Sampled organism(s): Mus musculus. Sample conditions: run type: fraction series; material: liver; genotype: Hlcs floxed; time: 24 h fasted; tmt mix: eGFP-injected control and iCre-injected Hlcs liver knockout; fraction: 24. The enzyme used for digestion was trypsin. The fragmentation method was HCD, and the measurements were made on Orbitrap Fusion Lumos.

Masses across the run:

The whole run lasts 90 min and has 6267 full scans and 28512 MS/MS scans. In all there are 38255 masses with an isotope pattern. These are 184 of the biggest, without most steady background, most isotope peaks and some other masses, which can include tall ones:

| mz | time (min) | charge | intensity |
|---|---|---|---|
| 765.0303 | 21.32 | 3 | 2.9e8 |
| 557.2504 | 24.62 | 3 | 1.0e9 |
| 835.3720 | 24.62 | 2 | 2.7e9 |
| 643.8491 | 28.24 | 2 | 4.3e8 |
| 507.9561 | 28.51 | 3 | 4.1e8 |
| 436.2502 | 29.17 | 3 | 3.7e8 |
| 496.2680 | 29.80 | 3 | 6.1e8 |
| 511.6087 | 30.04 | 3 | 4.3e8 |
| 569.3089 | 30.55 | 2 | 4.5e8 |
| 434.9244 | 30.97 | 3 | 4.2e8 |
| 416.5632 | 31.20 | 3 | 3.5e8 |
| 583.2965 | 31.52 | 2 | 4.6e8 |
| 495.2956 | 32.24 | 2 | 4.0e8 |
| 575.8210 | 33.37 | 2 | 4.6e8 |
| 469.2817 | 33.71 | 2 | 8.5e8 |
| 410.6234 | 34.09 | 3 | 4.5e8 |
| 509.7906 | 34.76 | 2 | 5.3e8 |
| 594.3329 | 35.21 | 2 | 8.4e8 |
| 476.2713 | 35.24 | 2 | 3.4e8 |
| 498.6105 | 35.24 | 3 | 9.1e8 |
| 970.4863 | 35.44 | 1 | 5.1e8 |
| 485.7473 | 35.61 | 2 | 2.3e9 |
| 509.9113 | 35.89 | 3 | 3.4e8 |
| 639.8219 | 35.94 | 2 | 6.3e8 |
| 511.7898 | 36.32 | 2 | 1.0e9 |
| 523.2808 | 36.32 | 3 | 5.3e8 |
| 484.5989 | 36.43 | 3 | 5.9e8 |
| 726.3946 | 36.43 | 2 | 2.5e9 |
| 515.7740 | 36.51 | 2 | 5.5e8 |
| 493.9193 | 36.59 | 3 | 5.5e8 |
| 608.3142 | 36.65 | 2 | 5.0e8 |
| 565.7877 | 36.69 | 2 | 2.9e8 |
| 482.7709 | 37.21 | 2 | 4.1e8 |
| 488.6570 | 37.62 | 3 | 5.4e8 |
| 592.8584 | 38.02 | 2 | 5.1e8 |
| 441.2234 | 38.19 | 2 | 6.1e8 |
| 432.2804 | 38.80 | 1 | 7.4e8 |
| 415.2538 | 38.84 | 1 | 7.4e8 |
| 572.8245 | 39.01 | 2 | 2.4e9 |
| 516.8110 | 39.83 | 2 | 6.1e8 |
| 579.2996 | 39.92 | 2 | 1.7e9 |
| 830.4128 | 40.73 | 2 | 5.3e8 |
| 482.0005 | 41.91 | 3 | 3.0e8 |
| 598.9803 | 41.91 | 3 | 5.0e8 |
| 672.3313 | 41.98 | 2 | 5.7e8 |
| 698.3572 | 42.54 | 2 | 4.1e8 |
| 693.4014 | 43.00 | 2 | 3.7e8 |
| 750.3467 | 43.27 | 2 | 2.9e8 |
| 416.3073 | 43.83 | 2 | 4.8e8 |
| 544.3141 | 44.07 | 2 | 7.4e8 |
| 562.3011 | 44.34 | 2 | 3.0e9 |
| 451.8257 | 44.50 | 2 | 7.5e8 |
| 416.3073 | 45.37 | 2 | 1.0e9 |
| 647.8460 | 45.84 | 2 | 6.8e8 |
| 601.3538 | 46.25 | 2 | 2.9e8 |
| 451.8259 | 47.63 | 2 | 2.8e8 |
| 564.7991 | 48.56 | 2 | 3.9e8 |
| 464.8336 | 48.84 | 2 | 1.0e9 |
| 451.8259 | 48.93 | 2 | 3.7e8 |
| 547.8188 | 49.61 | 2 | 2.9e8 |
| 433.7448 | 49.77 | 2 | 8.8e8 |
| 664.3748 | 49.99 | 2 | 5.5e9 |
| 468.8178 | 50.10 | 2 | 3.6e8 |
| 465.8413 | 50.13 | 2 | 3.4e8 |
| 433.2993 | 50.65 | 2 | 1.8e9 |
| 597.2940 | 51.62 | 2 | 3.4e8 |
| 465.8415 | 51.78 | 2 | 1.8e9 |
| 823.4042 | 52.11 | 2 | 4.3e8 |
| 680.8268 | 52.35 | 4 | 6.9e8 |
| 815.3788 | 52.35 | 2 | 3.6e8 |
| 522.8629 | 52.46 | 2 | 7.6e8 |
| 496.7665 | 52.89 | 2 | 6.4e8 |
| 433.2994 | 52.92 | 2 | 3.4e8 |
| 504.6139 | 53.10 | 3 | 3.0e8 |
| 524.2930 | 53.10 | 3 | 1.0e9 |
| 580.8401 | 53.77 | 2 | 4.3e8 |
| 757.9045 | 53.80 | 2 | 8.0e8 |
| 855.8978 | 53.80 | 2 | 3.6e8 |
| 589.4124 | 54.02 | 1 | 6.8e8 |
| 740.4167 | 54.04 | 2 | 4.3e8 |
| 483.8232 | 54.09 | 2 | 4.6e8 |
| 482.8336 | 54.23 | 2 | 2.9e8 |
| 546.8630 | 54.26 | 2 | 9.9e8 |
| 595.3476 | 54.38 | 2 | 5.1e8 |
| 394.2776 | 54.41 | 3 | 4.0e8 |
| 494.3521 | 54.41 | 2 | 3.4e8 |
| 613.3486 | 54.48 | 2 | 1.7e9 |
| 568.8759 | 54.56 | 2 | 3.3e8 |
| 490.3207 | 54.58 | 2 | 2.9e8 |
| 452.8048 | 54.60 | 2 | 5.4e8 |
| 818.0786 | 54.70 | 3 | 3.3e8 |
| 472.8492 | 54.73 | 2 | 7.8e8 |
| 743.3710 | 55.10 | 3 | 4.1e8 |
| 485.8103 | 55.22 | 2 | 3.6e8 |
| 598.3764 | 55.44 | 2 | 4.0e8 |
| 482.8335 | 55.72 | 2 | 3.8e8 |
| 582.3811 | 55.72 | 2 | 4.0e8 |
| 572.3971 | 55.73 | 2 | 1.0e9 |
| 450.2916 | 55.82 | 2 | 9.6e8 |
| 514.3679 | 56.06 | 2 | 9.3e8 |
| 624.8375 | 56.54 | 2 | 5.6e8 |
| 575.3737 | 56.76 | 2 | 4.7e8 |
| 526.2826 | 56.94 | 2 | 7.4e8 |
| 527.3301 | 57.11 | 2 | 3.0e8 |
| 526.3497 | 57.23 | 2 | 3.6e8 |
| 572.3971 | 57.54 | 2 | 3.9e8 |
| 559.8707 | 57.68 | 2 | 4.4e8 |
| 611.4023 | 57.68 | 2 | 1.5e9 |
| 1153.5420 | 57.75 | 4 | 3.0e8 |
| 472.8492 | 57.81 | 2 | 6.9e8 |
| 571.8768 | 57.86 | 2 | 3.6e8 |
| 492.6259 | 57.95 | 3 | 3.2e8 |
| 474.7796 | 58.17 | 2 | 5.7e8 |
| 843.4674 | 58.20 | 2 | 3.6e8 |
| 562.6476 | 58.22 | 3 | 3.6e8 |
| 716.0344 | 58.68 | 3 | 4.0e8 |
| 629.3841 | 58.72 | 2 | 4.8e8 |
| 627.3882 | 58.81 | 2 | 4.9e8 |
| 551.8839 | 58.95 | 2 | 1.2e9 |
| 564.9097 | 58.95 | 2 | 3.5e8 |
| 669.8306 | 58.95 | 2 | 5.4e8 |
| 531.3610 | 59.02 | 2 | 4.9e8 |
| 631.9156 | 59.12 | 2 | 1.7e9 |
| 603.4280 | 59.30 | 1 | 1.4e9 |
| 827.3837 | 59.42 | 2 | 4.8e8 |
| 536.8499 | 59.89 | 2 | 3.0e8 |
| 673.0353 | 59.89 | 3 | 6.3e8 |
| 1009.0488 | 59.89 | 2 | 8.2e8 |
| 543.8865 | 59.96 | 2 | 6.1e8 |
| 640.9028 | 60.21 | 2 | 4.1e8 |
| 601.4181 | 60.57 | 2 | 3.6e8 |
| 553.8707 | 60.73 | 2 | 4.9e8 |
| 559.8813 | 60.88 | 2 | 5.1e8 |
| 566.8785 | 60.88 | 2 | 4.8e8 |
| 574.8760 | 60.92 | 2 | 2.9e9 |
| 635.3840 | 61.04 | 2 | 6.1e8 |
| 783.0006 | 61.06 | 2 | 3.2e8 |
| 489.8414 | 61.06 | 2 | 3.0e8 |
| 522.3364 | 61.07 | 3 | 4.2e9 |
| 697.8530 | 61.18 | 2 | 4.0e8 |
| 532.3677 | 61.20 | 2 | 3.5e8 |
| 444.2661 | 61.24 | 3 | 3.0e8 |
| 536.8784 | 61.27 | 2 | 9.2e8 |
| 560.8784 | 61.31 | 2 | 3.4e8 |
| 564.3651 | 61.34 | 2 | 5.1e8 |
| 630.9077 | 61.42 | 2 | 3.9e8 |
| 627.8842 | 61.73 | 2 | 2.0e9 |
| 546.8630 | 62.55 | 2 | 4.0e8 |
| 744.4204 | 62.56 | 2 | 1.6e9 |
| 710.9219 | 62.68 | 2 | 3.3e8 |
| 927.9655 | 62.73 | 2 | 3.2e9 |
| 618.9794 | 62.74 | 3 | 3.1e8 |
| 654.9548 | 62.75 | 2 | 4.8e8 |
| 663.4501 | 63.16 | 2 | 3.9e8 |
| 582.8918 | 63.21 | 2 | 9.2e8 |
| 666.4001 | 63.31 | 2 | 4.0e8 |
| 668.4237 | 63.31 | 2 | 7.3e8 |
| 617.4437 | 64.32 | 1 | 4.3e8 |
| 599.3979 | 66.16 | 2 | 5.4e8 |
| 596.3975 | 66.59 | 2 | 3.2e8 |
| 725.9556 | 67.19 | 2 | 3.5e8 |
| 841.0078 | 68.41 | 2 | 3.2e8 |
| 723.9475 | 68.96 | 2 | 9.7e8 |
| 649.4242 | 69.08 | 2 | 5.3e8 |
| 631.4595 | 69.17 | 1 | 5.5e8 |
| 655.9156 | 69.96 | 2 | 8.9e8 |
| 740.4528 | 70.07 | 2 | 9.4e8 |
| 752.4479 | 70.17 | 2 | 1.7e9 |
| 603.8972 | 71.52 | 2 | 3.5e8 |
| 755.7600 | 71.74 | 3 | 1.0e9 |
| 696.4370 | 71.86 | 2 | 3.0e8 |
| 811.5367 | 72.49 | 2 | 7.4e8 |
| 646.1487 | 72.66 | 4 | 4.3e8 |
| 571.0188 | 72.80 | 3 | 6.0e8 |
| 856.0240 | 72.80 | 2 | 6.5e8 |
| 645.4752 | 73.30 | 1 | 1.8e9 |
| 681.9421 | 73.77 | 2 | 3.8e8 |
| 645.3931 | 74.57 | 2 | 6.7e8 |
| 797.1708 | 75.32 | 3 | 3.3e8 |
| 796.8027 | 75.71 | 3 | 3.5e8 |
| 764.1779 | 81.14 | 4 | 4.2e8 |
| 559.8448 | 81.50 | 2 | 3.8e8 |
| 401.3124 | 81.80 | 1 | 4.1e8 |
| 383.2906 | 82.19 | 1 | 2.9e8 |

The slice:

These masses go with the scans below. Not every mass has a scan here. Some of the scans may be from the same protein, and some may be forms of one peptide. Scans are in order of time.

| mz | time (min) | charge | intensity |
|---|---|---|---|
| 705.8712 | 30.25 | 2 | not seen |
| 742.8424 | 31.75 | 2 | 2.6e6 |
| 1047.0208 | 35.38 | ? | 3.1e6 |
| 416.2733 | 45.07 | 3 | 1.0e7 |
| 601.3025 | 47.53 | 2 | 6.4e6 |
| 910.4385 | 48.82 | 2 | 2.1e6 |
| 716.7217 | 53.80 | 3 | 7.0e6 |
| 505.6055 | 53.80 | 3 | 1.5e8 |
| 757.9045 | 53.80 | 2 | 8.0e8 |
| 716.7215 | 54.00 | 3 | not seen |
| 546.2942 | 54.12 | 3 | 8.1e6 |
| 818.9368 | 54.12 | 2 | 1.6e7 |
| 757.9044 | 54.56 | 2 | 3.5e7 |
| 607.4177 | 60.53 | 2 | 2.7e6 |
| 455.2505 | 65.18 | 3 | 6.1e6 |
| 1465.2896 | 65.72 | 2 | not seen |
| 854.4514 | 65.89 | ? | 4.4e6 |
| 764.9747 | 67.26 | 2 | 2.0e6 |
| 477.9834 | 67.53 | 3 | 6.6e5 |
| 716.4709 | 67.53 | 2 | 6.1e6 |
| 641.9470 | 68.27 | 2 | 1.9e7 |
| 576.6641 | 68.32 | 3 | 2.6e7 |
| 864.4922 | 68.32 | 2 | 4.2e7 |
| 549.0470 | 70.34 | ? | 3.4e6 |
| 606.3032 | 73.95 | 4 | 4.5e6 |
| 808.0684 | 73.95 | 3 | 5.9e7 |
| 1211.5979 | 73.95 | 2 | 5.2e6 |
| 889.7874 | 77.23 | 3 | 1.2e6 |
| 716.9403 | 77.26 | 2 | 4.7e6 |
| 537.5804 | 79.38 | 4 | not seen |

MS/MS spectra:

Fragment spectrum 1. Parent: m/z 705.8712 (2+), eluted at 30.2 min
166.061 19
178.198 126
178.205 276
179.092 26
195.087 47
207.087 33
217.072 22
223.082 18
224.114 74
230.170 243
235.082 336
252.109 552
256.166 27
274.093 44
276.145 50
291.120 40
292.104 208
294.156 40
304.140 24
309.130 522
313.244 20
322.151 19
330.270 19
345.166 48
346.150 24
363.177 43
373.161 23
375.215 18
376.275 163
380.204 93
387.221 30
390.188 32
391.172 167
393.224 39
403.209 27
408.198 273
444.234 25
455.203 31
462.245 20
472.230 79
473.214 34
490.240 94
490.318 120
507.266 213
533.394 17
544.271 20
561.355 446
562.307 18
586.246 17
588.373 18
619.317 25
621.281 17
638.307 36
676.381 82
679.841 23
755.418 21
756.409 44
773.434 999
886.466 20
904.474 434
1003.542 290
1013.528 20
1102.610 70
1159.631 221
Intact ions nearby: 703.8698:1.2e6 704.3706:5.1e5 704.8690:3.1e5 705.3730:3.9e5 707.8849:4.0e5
Rank 1: no reliable match

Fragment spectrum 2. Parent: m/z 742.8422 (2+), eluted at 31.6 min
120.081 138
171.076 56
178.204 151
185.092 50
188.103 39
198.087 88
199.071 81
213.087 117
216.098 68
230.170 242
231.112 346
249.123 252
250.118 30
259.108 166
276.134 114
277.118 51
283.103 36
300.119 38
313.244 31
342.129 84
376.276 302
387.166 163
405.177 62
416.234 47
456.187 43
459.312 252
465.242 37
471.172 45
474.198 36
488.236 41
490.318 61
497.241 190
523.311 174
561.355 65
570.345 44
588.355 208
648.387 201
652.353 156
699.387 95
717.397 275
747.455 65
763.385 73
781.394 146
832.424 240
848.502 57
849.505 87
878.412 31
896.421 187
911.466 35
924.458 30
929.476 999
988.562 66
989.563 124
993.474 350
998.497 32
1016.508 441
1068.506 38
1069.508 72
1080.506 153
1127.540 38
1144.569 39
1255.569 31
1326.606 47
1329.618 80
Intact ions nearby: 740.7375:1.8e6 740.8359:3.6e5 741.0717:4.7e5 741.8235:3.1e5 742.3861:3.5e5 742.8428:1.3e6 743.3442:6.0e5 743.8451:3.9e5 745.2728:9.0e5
Rank 1: EFQSPDEEM[Oxidation]K[TMT6plex] 0.99
Annotation:
120.081,imm F
230.170,tag ion
249.123,a2
259.108,b2-H2O
277.118,b2
300.119,SPD internal
342.129,PDE internal
376.276,y1
387.166,b3-H2O
405.177,b3
459.312,y2-CH4SO
465.242,y6-CH4SO^2
471.172,PDEE internal
474.198,b4-H2O
488.236,y6-H2O^2
497.241,y6^2
523.311,y2
588.355,y3-CH4SO
652.353,y3
717.397,y4-CH4SO
763.385,y4-H2O
781.394,y4
832.424,y5-CH4SO
878.412,y5-H2O
896.421,y5
929.476,y6-CH4SO
993.474,y6
1016.508,y7-CH4SO
1080.506,y7
1144.569,y8-CH4SO

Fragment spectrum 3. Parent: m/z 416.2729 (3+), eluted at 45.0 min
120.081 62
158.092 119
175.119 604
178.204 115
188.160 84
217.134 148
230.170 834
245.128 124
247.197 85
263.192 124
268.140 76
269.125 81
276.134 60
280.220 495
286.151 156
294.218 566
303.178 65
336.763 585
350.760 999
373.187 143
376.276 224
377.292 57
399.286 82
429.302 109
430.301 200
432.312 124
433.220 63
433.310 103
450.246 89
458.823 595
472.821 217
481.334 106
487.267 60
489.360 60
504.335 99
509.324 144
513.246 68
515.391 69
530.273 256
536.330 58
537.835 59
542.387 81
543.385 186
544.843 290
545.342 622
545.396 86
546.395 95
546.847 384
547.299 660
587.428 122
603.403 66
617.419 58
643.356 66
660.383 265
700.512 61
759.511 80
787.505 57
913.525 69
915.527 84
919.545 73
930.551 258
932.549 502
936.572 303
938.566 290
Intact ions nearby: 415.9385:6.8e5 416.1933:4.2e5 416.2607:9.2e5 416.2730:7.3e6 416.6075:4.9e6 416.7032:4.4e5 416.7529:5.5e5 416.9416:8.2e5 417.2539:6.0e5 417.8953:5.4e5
Rank 1: not identified

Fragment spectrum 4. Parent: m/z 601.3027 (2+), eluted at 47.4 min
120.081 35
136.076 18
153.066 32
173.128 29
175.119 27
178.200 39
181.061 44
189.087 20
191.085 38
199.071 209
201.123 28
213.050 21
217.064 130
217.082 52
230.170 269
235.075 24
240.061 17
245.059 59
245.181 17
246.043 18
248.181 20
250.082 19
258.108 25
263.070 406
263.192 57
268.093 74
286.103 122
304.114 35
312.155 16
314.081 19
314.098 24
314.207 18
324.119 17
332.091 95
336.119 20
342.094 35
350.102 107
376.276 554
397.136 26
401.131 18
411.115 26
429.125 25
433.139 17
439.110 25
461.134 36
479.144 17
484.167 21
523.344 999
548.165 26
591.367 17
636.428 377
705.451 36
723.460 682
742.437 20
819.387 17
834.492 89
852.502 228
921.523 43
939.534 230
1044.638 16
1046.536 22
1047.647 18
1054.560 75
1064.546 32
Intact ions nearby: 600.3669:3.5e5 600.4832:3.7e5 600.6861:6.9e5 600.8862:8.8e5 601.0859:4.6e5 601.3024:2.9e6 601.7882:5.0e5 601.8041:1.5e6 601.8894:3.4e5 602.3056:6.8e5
Rank 1: M[Oxidation]DSESLFK[TMT6plex] 0.99
Annotation:
120.081,imm F
173.128,SL-CO internal
189.087,SE-CO internal
199.071,b2-CH4SO
201.123,SL internal
217.082,SE internal
230.170,tag ion
235.075,a2
245.059,b2-H2O
263.070,b2
286.103,b3-CH4SO
304.114,SES internal
332.091,b3-H2O
350.102,b3
376.276,y1
461.134,b4-H2O
479.144,b4
523.344,y2
548.165,b5-H2O
636.428,y3
705.451,y4-H2O
723.460,y4
834.492,y5-H2O
852.502,y5
921.523,y6-H2O
939.534,y6
1054.560,y7

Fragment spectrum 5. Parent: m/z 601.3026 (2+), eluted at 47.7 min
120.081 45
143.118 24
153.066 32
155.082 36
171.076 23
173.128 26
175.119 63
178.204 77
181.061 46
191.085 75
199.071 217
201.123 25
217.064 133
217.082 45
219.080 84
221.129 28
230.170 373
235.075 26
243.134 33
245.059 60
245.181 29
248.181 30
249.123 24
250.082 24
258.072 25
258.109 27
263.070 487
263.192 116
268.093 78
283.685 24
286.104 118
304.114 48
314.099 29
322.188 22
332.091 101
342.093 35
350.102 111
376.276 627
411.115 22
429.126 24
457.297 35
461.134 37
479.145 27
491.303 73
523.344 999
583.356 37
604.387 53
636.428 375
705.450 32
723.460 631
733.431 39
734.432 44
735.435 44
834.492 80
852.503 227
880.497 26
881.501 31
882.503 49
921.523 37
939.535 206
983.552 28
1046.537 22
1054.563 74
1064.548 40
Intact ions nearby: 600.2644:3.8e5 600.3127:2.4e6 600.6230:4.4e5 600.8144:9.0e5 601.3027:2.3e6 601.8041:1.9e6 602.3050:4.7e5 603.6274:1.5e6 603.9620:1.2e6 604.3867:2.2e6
The same precursor as scan 4 and at about the same time. Shared peaks include that scan's b4, y1, y2, y3, y4, y5, y6 and y7.
Rank 1: M[Oxidation]DSESLFK[TMT6plex] 0.99
Annotation:
120.081,imm F
173.128,SL-CO internal
199.071,b2-CH4SO
201.123,SL internal
217.082,SE internal
230.170,tag ion
235.075,a2
245.059,b2-H2O
263.070,b2
286.104,b3-CH4SO
304.114,SES internal
332.091,b3-H2O
350.102,b3
376.276,y1
461.134,b4-H2O
479.145,b4
523.344,y2
636.428,y3
705.450,y4-H2O
723.460,y4
834.492,y5-H2O
852.503,y5
921.523,y6-H2O
939.535,y6
1054.563,y7

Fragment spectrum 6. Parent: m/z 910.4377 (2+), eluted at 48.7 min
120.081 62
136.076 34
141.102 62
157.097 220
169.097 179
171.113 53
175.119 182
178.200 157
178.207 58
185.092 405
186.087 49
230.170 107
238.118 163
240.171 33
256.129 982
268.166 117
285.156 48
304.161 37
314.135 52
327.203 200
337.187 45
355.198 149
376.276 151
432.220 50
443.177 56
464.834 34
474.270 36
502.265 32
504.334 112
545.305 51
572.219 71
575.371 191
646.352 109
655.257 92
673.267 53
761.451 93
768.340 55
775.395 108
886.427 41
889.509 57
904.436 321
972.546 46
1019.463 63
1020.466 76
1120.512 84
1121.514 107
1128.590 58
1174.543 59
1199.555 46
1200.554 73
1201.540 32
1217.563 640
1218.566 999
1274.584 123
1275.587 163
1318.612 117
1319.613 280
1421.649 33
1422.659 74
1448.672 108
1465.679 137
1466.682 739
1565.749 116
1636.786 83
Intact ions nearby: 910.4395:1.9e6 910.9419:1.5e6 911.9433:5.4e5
Rank 1: SPAVFTPTDEETIQER 0.99
Annotation:
120.081,imm F
141.102,PA-CO internal
157.097,a2
169.097,PA internal
171.113,AV internal
175.119,y1
185.092,b2
238.118,b3-H2O
256.129,b3
268.166,PAV internal
304.161,y2
314.135,PTD internal
327.203,a4
337.187,b4-H2O
355.198,b4
432.220,y3
443.177,PTDE internal
474.270,a5
502.265,b5
545.305,y4
572.219,PTDEE internal
646.352,y5
673.267,PTDEET internal
775.395,y6
886.427,y7-H2O
904.436,y7
1019.463,y8
1020.466,y8+i
1120.512,y9
1121.514,y9+i
1199.555,y10-H2O
1217.563,y10
1318.612,y11
1465.679,y12

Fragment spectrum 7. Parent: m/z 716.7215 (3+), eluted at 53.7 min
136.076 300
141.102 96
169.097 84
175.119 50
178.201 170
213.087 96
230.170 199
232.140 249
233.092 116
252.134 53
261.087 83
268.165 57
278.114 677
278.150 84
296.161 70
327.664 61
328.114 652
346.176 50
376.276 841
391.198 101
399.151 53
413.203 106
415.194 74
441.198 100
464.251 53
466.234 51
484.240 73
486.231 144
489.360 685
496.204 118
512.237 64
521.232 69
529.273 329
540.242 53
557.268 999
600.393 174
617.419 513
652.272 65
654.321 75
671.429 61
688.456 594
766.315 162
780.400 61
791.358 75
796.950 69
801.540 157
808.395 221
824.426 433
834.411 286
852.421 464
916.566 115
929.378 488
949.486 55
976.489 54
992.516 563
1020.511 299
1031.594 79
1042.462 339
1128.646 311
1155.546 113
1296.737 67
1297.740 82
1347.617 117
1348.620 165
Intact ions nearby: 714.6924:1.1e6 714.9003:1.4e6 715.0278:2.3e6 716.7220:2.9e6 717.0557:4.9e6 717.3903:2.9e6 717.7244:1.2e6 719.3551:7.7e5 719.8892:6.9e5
Rank 1: REEAAPPTPAPDDLAQLK[TMT6plex] 0.99
Annotation:
141.102,AP-CO internal
169.097,AP internal
213.087,PD internal
230.170,tag ion
278.150,PPT-H2O internal
296.161,PPT internal
327.664,b6^2
328.114,PDD internal
376.276,y1
399.151,APDD internal
415.194,b3
441.198,PDDL internal
464.251,PPTPA internal
466.234,b9-H2O^2
486.231,b4
489.360,y2
496.204,PAPDD internal
512.237,PDDLA internal
529.273,a5
540.242,b5-NH3
557.268,b5
600.393,y3-NH3
617.419,y3
654.321,b6
671.429,y4-NH3
688.456,y4
801.540,y5
824.426,a8
834.411,b8-H2O
852.421,b8
916.566,y6
992.516,a10
1020.511,b10
1031.594,y7
1128.646,y8
1296.737,y10
1297.740,y10+i
1347.617,b13
1348.620,b13+i

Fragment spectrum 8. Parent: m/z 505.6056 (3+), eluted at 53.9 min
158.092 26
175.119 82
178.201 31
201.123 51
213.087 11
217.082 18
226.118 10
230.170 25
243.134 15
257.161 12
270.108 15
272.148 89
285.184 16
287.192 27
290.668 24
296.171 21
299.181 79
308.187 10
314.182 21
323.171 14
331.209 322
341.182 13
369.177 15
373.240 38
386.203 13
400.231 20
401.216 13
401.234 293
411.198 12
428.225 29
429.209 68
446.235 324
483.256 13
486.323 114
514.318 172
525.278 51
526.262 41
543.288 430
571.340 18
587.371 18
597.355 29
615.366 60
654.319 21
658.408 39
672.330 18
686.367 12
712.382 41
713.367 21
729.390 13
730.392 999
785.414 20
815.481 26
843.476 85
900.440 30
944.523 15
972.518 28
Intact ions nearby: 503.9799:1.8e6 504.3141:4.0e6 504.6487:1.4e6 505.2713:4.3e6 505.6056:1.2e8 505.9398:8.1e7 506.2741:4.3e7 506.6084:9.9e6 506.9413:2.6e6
Rank 1: [TMT6plex]-GNLTDLEPN[Deamidated]GVR 0.99
Annotation:
158.092,y1-NH3
175.119,y1
213.087,PN[Deamidated] internal
217.082,TD internal
230.170,tag ion
243.134,LE internal
257.161,y2-NH3
270.108,PN[Deamidated]G internal
272.148,y5^2
287.192,b1
314.182,y3-NH3
331.209,y3
369.177,PN[Deamidated]GV internal
373.240,a2
401.234,b2
428.225,y4-H2O
429.209,y4-NH3
446.235,y4
486.323,a3
514.318,b3
526.262,y5-NH3
543.288,y5
587.371,a4
597.355,b4-H2O
615.366,b4
654.319,y6-H2O
672.330,y6
712.382,b5-H2O
713.367,b5-NH3
730.392,b5
785.414,y7
815.481,a6
843.476,b6
900.440,y8
944.523,a7
972.518,b7

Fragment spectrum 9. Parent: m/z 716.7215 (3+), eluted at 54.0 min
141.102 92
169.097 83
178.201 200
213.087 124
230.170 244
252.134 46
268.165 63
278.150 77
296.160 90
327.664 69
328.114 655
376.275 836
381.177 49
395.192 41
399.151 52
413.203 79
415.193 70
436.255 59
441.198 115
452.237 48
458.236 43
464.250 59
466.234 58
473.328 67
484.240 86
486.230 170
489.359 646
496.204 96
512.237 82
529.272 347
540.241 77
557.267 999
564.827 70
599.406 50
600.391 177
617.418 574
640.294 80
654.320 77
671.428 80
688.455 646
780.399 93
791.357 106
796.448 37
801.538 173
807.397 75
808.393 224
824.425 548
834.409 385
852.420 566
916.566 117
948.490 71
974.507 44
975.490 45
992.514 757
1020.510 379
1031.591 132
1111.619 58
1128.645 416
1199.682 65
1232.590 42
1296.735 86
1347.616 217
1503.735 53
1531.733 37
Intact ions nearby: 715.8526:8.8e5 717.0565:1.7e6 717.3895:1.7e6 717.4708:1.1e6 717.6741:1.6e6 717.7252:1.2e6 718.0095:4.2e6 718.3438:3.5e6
Same precursor as scan 7 and at about the same time. Recurring here: scan 7's y2, y3, y4, y5, y6, y7, y8 and y10.
Rank 1: REEAAPPTPAPDDLAQLK[TMT6plex] 0.99
Annotation:
141.102,AP-CO internal
169.097,AP internal
213.087,PD internal
230.170,tag ion
278.150,PPT-H2O internal
296.160,PPT internal
327.664,b6^2
328.114,PDD internal
376.275,y1
381.177,PAPD internal
399.151,APDD internal
415.193,b3
441.198,PDDL internal
458.236,a4
464.250,PPTPA internal
466.234,b9-H2O^2
486.230,b4
489.359,y2
496.204,PAPDD internal
512.237,PDDLA internal
529.272,a5
540.241,b5-NH3
557.267,b5
564.827,y8^2
599.406,y3-H2O
600.391,y3-NH3
617.418,y3
640.294,PDDLAQ internal
654.320,b6
671.428,y4-NH3
688.455,y4
796.448,y13^2
801.538,y5
824.425,a8
834.409,b8-H2O
852.420,b8
916.566,y6
992.514,a10
1020.510,b10
1031.591,y7
1111.619,y8-NH3
1128.645,y8
1199.682,y9
1232.590,b12
1296.735,y10
1347.616,b13
1503.735,a15
1531.733,b15

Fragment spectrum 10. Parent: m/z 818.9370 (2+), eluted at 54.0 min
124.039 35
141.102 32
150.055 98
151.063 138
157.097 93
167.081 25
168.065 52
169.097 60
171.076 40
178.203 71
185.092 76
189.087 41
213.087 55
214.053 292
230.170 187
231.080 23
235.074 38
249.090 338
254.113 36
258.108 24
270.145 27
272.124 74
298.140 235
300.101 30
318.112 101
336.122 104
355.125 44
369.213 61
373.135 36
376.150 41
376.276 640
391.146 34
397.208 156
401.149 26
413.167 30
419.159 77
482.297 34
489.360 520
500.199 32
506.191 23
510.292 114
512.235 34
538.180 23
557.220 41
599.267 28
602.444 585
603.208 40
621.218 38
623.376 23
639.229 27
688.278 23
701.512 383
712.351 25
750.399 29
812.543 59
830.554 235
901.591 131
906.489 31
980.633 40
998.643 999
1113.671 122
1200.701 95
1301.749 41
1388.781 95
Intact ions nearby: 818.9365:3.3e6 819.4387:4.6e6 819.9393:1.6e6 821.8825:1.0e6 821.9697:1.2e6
Rank 1: TM[Oxidation]STSDPAEVLIK[TMT6plex] 0.99
Annotation:
141.102,PA-CO internal
169.097,PA internal
171.076,ST-H2O internal
185.092,b2-CH4SO
189.087,ST internal
213.087,DP internal
230.170,tag ion
231.080,b2-H2O
235.074,M[Oxidation]S internal
249.090,b2
272.124,b3-CH4SO
298.140,PAE internal
318.112,b3-H2O
336.122,b3
376.276,y1
391.146,STSD internal
397.208,PAEV internal
413.167,DPAE internal
419.159,b4-H2O
489.360,y2
506.191,b5-H2O
510.292,PAEVL internal
602.444,y3
621.218,b6-H2O
623.376,PAEVLI internal
639.229,b6
701.512,y4
812.543,y5-H2O
830.554,y5
901.591,y6
980.633,y7-H2O
998.643,y7
1113.671,y8
1200.701,y9
1301.749,y10
1388.781,y11

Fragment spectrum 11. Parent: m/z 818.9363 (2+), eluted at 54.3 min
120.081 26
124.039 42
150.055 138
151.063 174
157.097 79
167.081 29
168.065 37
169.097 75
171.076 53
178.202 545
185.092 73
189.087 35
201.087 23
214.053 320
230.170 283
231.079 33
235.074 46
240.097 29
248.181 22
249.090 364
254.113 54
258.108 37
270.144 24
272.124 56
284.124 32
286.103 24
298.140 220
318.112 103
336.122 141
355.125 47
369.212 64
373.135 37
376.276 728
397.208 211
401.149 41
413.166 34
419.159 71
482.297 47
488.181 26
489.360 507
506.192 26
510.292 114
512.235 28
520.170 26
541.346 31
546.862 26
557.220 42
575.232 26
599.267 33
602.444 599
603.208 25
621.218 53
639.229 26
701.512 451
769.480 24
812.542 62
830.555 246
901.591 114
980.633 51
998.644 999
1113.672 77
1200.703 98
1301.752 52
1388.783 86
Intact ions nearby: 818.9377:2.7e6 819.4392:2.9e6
The same precursor as scan 10 and at about the same time. Recurring here: that scan's y4, y5, y6, y7, y8, y9, y10 and y11.
Rank 1: TM[Oxidation]STSDPAEVLIK[TMT6plex] 0.99
Annotation:
169.097,PA internal
171.076,ST-H2O internal
185.092,b2-CH4SO
189.087,ST internal
201.087,AE internal
230.170,tag ion
231.079,b2-H2O
235.074,M[Oxidation]S internal
249.090,b2
272.124,b3-CH4SO
284.124,DPA internal
298.140,PAE internal
318.112,b3-H2O
336.122,b3
376.276,y1
397.208,PAEV internal
413.166,DPAE internal
419.159,b4-H2O
489.360,y2
506.192,b5-H2O
510.292,PAEVL internal
575.232,b6-CH4SO
602.444,y3
621.218,b6-H2O
639.229,b6
701.512,y4
812.542,y5-H2O
830.555,y5
901.591,y6
980.633,y7-H2O
998.644,y7
1113.672,y8
1200.703,y9
1301.752,y10
1388.783,y11

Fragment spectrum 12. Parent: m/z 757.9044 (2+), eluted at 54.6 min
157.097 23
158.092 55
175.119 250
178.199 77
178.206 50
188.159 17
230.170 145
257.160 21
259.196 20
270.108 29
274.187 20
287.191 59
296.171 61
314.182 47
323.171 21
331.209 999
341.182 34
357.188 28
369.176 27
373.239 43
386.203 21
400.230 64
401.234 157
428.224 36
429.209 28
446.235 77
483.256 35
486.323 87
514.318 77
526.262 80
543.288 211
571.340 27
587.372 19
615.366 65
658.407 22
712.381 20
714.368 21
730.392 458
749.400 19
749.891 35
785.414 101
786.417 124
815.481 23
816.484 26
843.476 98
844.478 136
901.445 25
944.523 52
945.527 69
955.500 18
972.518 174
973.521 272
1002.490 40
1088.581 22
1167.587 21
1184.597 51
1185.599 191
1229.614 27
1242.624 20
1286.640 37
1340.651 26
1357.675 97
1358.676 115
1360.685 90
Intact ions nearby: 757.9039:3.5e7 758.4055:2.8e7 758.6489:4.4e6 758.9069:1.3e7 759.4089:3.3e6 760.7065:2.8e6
The same neutral mass as scan 8, in a different charge state. Recurring here: scan 8's b5, b6, b7, y1, y3, y4, y5 and y7.
Rank 1: [TMT6plex]-GNLTDLEPN[Deamidated]GVR 0.99
Annotation:
157.097,GV internal
158.092,y1-NH3
175.119,y1
230.170,tag ion
257.160,y2-NH3
259.196,a1
270.108,PN[Deamidated]G internal
274.187,y2
287.191,b1
314.182,y3-NH3
331.209,y3
369.176,PN[Deamidated]GV internal
373.239,a2
401.234,b2
428.224,y4-H2O
429.209,y4-NH3
446.235,y4
486.323,a3
514.318,b3
526.262,y5-NH3
543.288,y5
587.372,a4
615.366,b4
712.381,b5-H2O
730.392,b5
785.414,y7
815.481,a6
843.476,b6
944.523,a7
955.500,b7-NH3
972.518,b7
1184.597,b9

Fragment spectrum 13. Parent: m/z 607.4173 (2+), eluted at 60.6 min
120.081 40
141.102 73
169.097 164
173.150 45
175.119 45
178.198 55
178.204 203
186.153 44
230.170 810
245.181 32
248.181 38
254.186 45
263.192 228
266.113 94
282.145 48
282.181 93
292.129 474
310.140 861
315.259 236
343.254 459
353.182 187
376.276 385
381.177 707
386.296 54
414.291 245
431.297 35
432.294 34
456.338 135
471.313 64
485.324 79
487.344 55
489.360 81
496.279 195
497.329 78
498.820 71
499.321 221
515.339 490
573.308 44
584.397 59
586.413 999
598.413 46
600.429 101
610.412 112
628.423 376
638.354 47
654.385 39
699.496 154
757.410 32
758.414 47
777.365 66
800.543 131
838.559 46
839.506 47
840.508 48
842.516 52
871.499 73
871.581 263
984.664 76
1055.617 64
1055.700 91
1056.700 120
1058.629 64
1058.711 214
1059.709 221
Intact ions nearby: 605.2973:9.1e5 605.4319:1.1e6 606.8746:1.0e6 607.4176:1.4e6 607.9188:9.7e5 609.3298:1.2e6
Rank 1: [TMT6plex]-LATLPLK[TMT6plex] 0.99
Annotation:
230.170,tag ion
315.259,a1
343.254,b1
376.276,y1
386.296,a2
414.291,b2
487.344,a3
489.360,y2
497.329,b3-H2O
515.339,b3
586.413,y3
598.413,p-H2O^2
600.429,a4
610.412,b4-H2O
628.423,b4
699.496,y4
800.543,y5
838.559,b6
871.581,y6

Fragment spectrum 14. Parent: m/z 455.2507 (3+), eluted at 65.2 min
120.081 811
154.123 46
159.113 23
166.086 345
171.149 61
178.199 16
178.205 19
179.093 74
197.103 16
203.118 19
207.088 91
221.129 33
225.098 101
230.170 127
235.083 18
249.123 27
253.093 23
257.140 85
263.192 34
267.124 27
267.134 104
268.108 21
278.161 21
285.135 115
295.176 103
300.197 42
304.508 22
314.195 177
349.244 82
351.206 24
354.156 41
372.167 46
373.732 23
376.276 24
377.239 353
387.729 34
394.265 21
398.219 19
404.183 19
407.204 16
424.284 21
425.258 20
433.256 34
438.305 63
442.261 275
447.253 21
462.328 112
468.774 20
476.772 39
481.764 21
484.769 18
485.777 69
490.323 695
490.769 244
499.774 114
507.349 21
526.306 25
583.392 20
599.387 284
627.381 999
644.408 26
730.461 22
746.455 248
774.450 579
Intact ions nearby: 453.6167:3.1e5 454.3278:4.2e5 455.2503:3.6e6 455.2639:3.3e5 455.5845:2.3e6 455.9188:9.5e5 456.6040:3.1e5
Rank 1: [TMT6plex]-FLHFHSVTF 0.99
Annotation:
120.081,imm F
166.086,y1
197.103,HS-CO internal
207.088,HS-H2O internal
225.098,HS internal
230.170,tag ion
249.123,y2-H2O
257.140,HF-CO internal
267.134,y2
285.135,HF internal
314.195,b3^2
349.244,a1
354.156,FHS-H2O internal
372.167,FHS internal
377.239,b1
387.729,b4^2
398.219,LHF internal
447.253,b5-H2O^2
462.328,a2
490.323,b2
490.769,b6-H2O^2
499.774,b6^2
599.387,a3
627.381,b3
746.455,a4
774.450,b4

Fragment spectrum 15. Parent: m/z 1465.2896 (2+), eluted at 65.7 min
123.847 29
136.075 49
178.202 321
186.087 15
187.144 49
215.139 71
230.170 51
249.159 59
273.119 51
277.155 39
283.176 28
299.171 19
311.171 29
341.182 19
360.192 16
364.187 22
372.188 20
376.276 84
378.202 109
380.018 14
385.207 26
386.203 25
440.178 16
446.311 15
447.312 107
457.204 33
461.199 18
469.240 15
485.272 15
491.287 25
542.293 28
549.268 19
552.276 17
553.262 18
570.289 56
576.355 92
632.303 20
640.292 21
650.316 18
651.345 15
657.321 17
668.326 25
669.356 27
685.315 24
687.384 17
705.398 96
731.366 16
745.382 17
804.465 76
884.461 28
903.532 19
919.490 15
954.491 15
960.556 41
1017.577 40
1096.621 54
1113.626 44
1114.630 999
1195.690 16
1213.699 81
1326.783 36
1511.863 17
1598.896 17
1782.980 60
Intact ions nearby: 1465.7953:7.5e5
Rank 1: TIYISGQVGLDPSSGQLVPGGVVEEAK[TMT6plex] 0.99
Annotation:
136.075,imm Y
186.087,GQ internal
187.144,a2
215.139,b2
230.170,tag ion
249.159,IY-CO internal
273.119,SGQ internal
277.155,IY internal
299.171,GQL internal
311.171,VPGG internal
360.192,b3-H2O
364.187,YIS internal
372.188,SGQV internal
376.276,y1
378.202,b3
385.207,VGLD internal
386.203,ISGQ internal
447.312,y2
457.204,PSSGQ internal
491.287,b4
570.289,PSSGQL internal
576.355,y3
687.384,y4-H2O
705.398,y4
745.382,b7-H2O
804.465,y5
903.532,y6
919.490,b9
960.556,y7
1017.577,y8
1096.621,y9-H2O
1114.630,y9
1195.690,y10-H2O
1213.699,y10
1326.783,y11
1511.863,y13
1598.896,y14
1782.980,y16

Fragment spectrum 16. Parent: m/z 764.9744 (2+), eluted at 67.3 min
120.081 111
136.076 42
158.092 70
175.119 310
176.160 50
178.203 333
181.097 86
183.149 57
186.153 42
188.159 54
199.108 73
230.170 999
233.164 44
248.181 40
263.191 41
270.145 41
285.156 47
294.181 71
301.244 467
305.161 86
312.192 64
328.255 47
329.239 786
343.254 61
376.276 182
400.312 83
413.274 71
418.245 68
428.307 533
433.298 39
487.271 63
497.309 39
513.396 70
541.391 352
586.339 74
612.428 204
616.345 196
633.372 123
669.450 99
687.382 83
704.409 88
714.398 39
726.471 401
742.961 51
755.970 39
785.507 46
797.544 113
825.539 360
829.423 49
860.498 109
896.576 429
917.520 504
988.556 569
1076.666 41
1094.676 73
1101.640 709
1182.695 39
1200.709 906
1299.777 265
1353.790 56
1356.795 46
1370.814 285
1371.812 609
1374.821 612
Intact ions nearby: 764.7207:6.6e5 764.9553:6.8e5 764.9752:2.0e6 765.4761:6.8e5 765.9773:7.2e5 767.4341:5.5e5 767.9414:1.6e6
Rank 1: [TMT6plex]-VVLAGGVAPTLFR 0.99
Annotation:
120.081,imm F
158.092,y1-NH3
175.119,y1
181.097,PT-H2O internal
199.108,PT internal
230.170,tag ion
270.145,APT internal
285.156,AGGV internal
294.181,PTL-H2O internal
301.244,a1
305.161,y2-NH3
312.192,PTL internal
329.239,b1
400.312,a2
418.245,y3-NH3
428.307,b2
513.396,a3
541.391,b3
612.428,b4
616.345,y5-NH3
633.372,y5
669.450,b5
687.382,y6-NH3
704.409,y6
726.471,b6
755.970,p-H2O^2
797.544,a7
825.539,b7
860.498,y8
896.576,b8
917.520,y9
988.556,y10
1076.666,b10-H2O
1094.676,b10
1101.640,y11
1182.695,y12-H2O
1200.709,y12

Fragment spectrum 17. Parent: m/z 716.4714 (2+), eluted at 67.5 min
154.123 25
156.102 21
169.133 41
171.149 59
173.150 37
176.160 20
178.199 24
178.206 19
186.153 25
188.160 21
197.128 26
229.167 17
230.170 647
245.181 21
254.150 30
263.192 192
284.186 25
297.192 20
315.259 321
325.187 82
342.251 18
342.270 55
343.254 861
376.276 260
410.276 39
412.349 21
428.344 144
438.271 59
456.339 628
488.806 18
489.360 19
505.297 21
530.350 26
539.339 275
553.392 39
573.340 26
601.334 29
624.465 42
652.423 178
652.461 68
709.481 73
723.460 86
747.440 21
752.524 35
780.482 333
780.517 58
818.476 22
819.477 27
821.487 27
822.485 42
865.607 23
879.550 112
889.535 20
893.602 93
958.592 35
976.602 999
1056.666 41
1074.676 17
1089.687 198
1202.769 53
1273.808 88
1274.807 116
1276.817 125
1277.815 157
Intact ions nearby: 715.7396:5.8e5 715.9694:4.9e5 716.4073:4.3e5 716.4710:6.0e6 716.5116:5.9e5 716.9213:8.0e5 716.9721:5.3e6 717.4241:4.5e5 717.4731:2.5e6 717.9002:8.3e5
Rank 1: [TMT6plex]-LLPVGALYK[TMT6plex] 0.99
Annotation:
169.133,PV-CO internal
197.128,PV internal
230.170,tag ion
254.150,PVG internal
315.259,a1
325.187,PVGA internal
343.254,b1
376.276,y1
428.344,a2
438.271,PVGAL internal
456.339,b2
488.806,y7^2
539.339,y2
553.392,b3
601.334,PVGALY internal
624.465,a4
652.423,y3
652.461,b4
709.481,b5
723.460,y4
752.524,a6
780.482,y5
780.517,b6
865.607,a7
879.550,y6
893.602,b7
976.602,y7
1056.666,b8
1089.687,y8

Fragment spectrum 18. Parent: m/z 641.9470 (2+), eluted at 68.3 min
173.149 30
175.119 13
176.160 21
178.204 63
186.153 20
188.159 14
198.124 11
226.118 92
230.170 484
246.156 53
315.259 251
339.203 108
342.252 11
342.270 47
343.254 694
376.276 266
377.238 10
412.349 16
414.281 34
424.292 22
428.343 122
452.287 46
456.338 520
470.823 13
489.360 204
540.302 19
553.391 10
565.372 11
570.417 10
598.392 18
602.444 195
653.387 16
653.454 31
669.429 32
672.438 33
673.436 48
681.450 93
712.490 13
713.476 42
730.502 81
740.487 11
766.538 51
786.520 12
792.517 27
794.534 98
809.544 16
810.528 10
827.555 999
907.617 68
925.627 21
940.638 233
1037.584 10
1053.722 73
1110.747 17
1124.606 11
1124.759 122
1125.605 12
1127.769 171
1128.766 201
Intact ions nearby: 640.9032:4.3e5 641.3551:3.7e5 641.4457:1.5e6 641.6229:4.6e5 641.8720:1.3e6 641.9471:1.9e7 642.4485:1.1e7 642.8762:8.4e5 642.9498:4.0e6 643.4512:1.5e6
Rank 1: [TMT6plex]-LLPQLLK[TMT6plex] 0.85 or [TMT6plex]-ILPQLLK[TMT6plex] 0.10
The sequence fits with Ile and with Leu.
Annotation (top candidate):
198.124,PQ-CO internal
226.118,PQ internal
230.170,tag ion
315.259,a1
339.203,LPQ internal
343.254,b1
376.276,y1
414.281,y5^2
428.343,a2
452.287,LPQL internal
456.338,b2
470.823,y6^2
489.360,y2
553.391,b3
602.444,y3
653.454,a4
681.450,b4
712.490,y4-H2O
713.476,y4-NH3
730.502,y4
766.538,a5
794.534,b5
810.528,y5-NH3
827.555,y5
907.617,b6
940.638,y6

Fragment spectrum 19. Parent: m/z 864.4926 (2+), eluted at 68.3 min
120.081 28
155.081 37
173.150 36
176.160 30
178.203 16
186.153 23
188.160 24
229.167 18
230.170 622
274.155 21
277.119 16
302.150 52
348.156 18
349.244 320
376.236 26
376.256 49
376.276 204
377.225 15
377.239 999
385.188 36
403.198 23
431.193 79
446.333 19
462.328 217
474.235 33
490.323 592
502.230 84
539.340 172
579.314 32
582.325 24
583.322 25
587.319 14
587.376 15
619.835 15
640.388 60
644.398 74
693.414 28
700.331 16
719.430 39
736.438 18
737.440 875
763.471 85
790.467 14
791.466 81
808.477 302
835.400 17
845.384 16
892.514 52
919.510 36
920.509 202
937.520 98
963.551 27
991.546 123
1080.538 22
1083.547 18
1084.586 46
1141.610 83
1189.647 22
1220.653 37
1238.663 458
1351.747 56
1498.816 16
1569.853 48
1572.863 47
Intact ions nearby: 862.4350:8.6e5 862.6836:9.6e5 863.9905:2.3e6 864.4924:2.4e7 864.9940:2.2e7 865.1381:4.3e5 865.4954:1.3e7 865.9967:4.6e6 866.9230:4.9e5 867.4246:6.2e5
Rank 1: [TMT6plex]-FLPGFEAPTYK[TMT6plex] 0.99
Annotation:
120.081,imm F
155.081,PG internal
230.170,tag ion
277.119,FE internal
302.150,PGF internal
348.156,FEA internal
349.244,a1
376.276,y1
377.239,b1
431.193,PGFE internal
462.328,a2
490.323,b2
502.230,PGFEA internal
539.340,y2
587.376,b3
619.835,y9^2
640.388,y3
644.398,b4
719.430,y4-H2O
737.440,y4
763.471,a5
790.467,y5-H2O
791.466,b5
808.477,y5
892.514,a6
919.510,y6-H2O
920.509,b6
937.520,y6
963.551,a7
991.546,b7
1084.586,y7
1141.610,y8
1189.647,b9
1220.653,y9-H2O
1238.663,y9
1351.747,y10

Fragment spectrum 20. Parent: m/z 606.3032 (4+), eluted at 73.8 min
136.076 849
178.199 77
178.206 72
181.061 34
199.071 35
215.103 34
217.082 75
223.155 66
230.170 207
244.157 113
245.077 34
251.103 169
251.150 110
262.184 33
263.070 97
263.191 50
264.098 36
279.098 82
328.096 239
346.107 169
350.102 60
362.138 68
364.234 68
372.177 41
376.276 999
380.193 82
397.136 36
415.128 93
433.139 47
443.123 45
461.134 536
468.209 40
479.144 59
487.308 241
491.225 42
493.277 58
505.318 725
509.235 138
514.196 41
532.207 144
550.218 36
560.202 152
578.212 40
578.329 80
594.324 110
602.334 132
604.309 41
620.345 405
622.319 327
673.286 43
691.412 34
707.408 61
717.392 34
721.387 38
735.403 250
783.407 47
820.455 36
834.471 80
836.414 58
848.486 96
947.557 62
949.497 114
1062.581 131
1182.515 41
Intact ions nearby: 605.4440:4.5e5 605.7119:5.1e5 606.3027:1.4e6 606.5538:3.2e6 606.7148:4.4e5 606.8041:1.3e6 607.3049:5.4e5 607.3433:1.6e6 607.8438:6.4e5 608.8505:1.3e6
Rank 1: ESM[Oxidation]DVLEELHILVDYDEK[TMT6plex] 0.90
Annotation:
136.076,imm Y
199.071,b2-H2O
215.103,DV internal
217.082,b2
223.155,LH-CO internal
230.170,tag ion
244.157,y2-H2O^2
245.077,DE internal
251.103,DY-CO internal
251.150,LH internal
263.070,M[Oxidation]D internal
279.098,DY internal
346.107,b3-H2O
350.102,SM[Oxidation]D internal
362.138,M[Oxidation]DV internal
364.234,LHI internal
372.177,LEE internal
376.276,y1
380.193,ELH internal
461.134,b4-H2O
479.144,b4
487.308,y2-H2O
493.277,ELHI internal
505.318,y2
509.235,EELH internal
550.218,a5
560.202,b5-H2O
578.212,b5
602.334,y3-H2O
620.345,y3
673.286,b6-H2O
783.407,y4

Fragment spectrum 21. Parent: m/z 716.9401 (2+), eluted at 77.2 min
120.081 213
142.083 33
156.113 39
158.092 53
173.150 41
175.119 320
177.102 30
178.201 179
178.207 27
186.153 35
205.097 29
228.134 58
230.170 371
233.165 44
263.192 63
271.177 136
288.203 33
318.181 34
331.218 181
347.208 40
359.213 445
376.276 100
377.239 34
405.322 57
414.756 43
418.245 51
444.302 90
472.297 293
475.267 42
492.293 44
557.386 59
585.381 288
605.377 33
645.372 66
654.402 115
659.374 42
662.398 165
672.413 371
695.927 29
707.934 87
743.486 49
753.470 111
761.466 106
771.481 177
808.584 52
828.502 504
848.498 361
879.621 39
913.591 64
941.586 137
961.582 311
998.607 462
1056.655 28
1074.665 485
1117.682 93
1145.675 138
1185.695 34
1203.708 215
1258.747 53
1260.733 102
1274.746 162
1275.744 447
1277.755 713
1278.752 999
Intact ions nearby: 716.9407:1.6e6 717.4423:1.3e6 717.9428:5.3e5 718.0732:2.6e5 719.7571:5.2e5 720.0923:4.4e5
Rank 1: [TMT6plex]-ELLSVGLGFLR 0.99
Annotation:
120.081,imm F
158.092,y1-NH3
175.119,y1
177.102,GF-CO internal
205.097,GF internal
228.134,GLG internal
230.170,tag ion
271.177,y2-NH3
288.203,y2
318.181,LGF internal
331.218,a1
359.213,b1
418.245,y3-NH3
444.302,a2
472.297,b2
475.267,y4-NH3
492.293,y4
557.386,a3
585.381,b3
605.377,y5
645.372,y6-NH3
654.402,b4-H2O
662.398,y6
672.413,b4
707.934,p-H2O^2
743.486,a5
753.470,b5-H2O
761.466,y7
771.481,b5
828.502,b6
848.498,y8
913.591,a7
941.586,b7
961.582,y9
998.607,b8
1056.655,y10-H2O
1074.665,y10
1117.682,a9
1145.675,b9

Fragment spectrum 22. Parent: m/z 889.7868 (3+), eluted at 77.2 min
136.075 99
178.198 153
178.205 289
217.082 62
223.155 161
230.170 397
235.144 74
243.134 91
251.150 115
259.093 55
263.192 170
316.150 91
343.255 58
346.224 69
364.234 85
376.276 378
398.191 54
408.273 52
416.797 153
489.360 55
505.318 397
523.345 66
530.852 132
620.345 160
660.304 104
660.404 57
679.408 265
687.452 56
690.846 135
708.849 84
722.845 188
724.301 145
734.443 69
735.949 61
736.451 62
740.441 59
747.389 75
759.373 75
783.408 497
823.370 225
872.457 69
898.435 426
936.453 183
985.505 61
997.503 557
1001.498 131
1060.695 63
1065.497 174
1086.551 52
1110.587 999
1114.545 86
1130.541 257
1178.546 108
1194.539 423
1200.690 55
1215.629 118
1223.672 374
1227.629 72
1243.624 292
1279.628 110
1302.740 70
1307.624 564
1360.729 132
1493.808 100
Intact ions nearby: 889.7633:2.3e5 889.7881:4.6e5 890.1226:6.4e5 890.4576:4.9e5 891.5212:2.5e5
Against scan 20, the neutral mass is about 245.15 Da heavier. The peaks in common include that scan's y1, y2, y3 and y4. Shifted by that mass: that scan's b4 to 724.301, b5 to 823.370.
Rank 1: [TMT6plex]-ESM[Dioxidation]DVLEELHILVDYDEK[TMT6plex] 0.85
Annotation:
136.075,imm Y
223.155,LH-CO internal
230.170,tag ion
243.134,LE internal
251.150,LH internal
259.093,EE internal
364.234,LHI internal
376.276,y1
505.318,y2
620.345,y3
722.845,b10^2
724.301,b4
783.408,y4
823.370,b5
898.435,y5
936.453,b6
997.503,y6
1065.497,b7
1110.587,y7
1194.539,b8
1223.672,y8
1279.628,a9
1307.624,b9
1360.729,y9

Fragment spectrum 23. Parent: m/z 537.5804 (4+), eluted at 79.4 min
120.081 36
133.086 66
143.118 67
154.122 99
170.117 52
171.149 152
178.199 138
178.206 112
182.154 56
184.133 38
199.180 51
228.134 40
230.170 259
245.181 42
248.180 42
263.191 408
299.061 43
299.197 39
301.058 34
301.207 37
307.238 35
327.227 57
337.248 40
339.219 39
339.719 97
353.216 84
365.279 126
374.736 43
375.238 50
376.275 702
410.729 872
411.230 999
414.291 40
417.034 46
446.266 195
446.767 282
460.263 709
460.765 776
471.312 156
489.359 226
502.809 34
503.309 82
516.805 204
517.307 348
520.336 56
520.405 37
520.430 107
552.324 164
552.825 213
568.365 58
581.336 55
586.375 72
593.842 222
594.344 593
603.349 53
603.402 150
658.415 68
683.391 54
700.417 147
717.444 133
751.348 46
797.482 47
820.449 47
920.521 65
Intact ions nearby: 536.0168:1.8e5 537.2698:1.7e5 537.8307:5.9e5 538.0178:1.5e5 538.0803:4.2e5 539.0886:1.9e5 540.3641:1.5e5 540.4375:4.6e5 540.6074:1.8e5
Rank 1: [TMT6plex]-AIGPHDVLATLLNNLK[TMT6plex] 0.99
Annotation:
230.170,tag ion
245.181,y2^2
301.207,b1
353.216,b5^2
376.275,y1
410.729,b6^2
414.291,b2
460.263,b7^2
460.765,b7^2+i
471.312,b3
489.359,y2
516.805,b8^2
552.324,b9^2
552.825,b9^2+i
568.365,b4
586.375,y3-NH3
593.842,b10-H2O^2
603.402,y3
700.417,y4-NH3
717.444,y4
820.449,b6

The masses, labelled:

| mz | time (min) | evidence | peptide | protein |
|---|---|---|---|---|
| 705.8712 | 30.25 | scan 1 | unknown | - |
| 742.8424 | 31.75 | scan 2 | EFQSPDEEM[Oxidation]K[TMT6plex] | Sf3b1 |
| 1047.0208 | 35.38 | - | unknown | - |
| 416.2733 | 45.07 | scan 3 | unknown | - |
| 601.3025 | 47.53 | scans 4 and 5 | M[Oxidation]DSESLFK[TMT6plex] | Gmppa |
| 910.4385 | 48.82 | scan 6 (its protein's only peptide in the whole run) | SPAVFTPTDEETIQER | Iigp1c (rests on one peptide) |
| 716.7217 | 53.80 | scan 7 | REEAAPPTPAPDDLAQLK[TMT6plex] | Mtdh |
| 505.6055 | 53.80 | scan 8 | [TMT6plex]-GNLTDLEPN[Deamidated]GVR | Hpd |
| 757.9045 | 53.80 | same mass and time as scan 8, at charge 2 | [TMT6plex]-GNLTDLEPN[Deamidated]GVR | Hpd |
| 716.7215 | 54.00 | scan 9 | REEAAPPTPAPDDLAQLK[TMT6plex] | Mtdh |
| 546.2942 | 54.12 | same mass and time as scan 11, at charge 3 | TM[Oxidation]STSDPAEVLIK[TMT6plex] | Mtdh |
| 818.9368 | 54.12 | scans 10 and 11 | TM[Oxidation]STSDPAEVLIK[TMT6plex] | Mtdh |
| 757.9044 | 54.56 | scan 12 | [TMT6plex]-GNLTDLEPN[Deamidated]GVR | Hpd |
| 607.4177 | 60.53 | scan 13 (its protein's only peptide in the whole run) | [TMT6plex]-LATLPLK[TMT6plex] | Mfsd4b1 (rests on one peptide) |
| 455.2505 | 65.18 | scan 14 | [TMT6plex]-FLHFHSVTF | Hpd |
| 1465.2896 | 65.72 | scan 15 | TIYISGQVGLDPSSGQLVPGGVVEEAK[TMT6plex] | Rida |
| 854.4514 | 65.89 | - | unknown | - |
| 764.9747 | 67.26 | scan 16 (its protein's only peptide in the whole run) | [TMT6plex]-VVLAGGVAPTLFR | Fermt3 (rests on one peptide) |
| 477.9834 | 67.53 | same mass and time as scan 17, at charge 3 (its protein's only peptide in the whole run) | [TMT6plex]-LLPVGALYK[TMT6plex] | Pts (rests on one peptide) |
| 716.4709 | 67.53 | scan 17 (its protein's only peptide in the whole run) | [TMT6plex]-LLPVGALYK[TMT6plex] | Pts (rests on one peptide) |
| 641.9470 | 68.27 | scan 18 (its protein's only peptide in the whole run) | [TMT6plex]-LLPQLLK[TMT6plex] | Arsb (or a close relative) (rests on one peptide) |
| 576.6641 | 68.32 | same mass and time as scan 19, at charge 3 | [TMT6plex]-FLPGFEAPTYK[TMT6plex] | Hpd |
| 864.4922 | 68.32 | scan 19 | [TMT6plex]-FLPGFEAPTYK[TMT6plex] | Hpd |
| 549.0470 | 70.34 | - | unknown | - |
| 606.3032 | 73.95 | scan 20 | ESM[Oxidation]DVLEELHILVDYDEK[TMT6plex] | Hpd |
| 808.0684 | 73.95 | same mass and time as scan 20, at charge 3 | ESM[Oxidation]DVLEELHILVDYDEK[TMT6plex] | Hpd |
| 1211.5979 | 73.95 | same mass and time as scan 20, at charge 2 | ESM[Oxidation]DVLEELHILVDYDEK[TMT6plex] | Hpd |
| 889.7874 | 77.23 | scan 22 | [TMT6plex]-ESM[Dioxidation]DVLEELHILVDYDEK[TMT6plex] | Hpd |
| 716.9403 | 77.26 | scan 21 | [TMT6plex]-ELLSVGLGFLR | Mtdh |
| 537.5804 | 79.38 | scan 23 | [TMT6plex]-AIGPHDVLATLLNNLK[TMT6plex] | Sf3b1 |

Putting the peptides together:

- Scans 2 and 23: 2 peptides of Splicing factor 3B subunit 1 (Sf3b1, Q99NB9). These scans cover residues 776-785 and 1087-1102 of its 1304 residues.
- Scans 7, 9, 10, 11 and 21: 3 peptides of Protein LYRIC (Mtdh, Q80WJ7). These scans cover residues 23-33, 89-106 and 489-501 of its 579 residues.
- Scans 8, 12, 14, 19, 20 and 22: 4 peptides of 4-hydroxyphenylpyruvate dioxygenase (Hpd, P49429). These scans cover residues 16-24, 156-166, 312-329 and 379-390 of its 393 residues.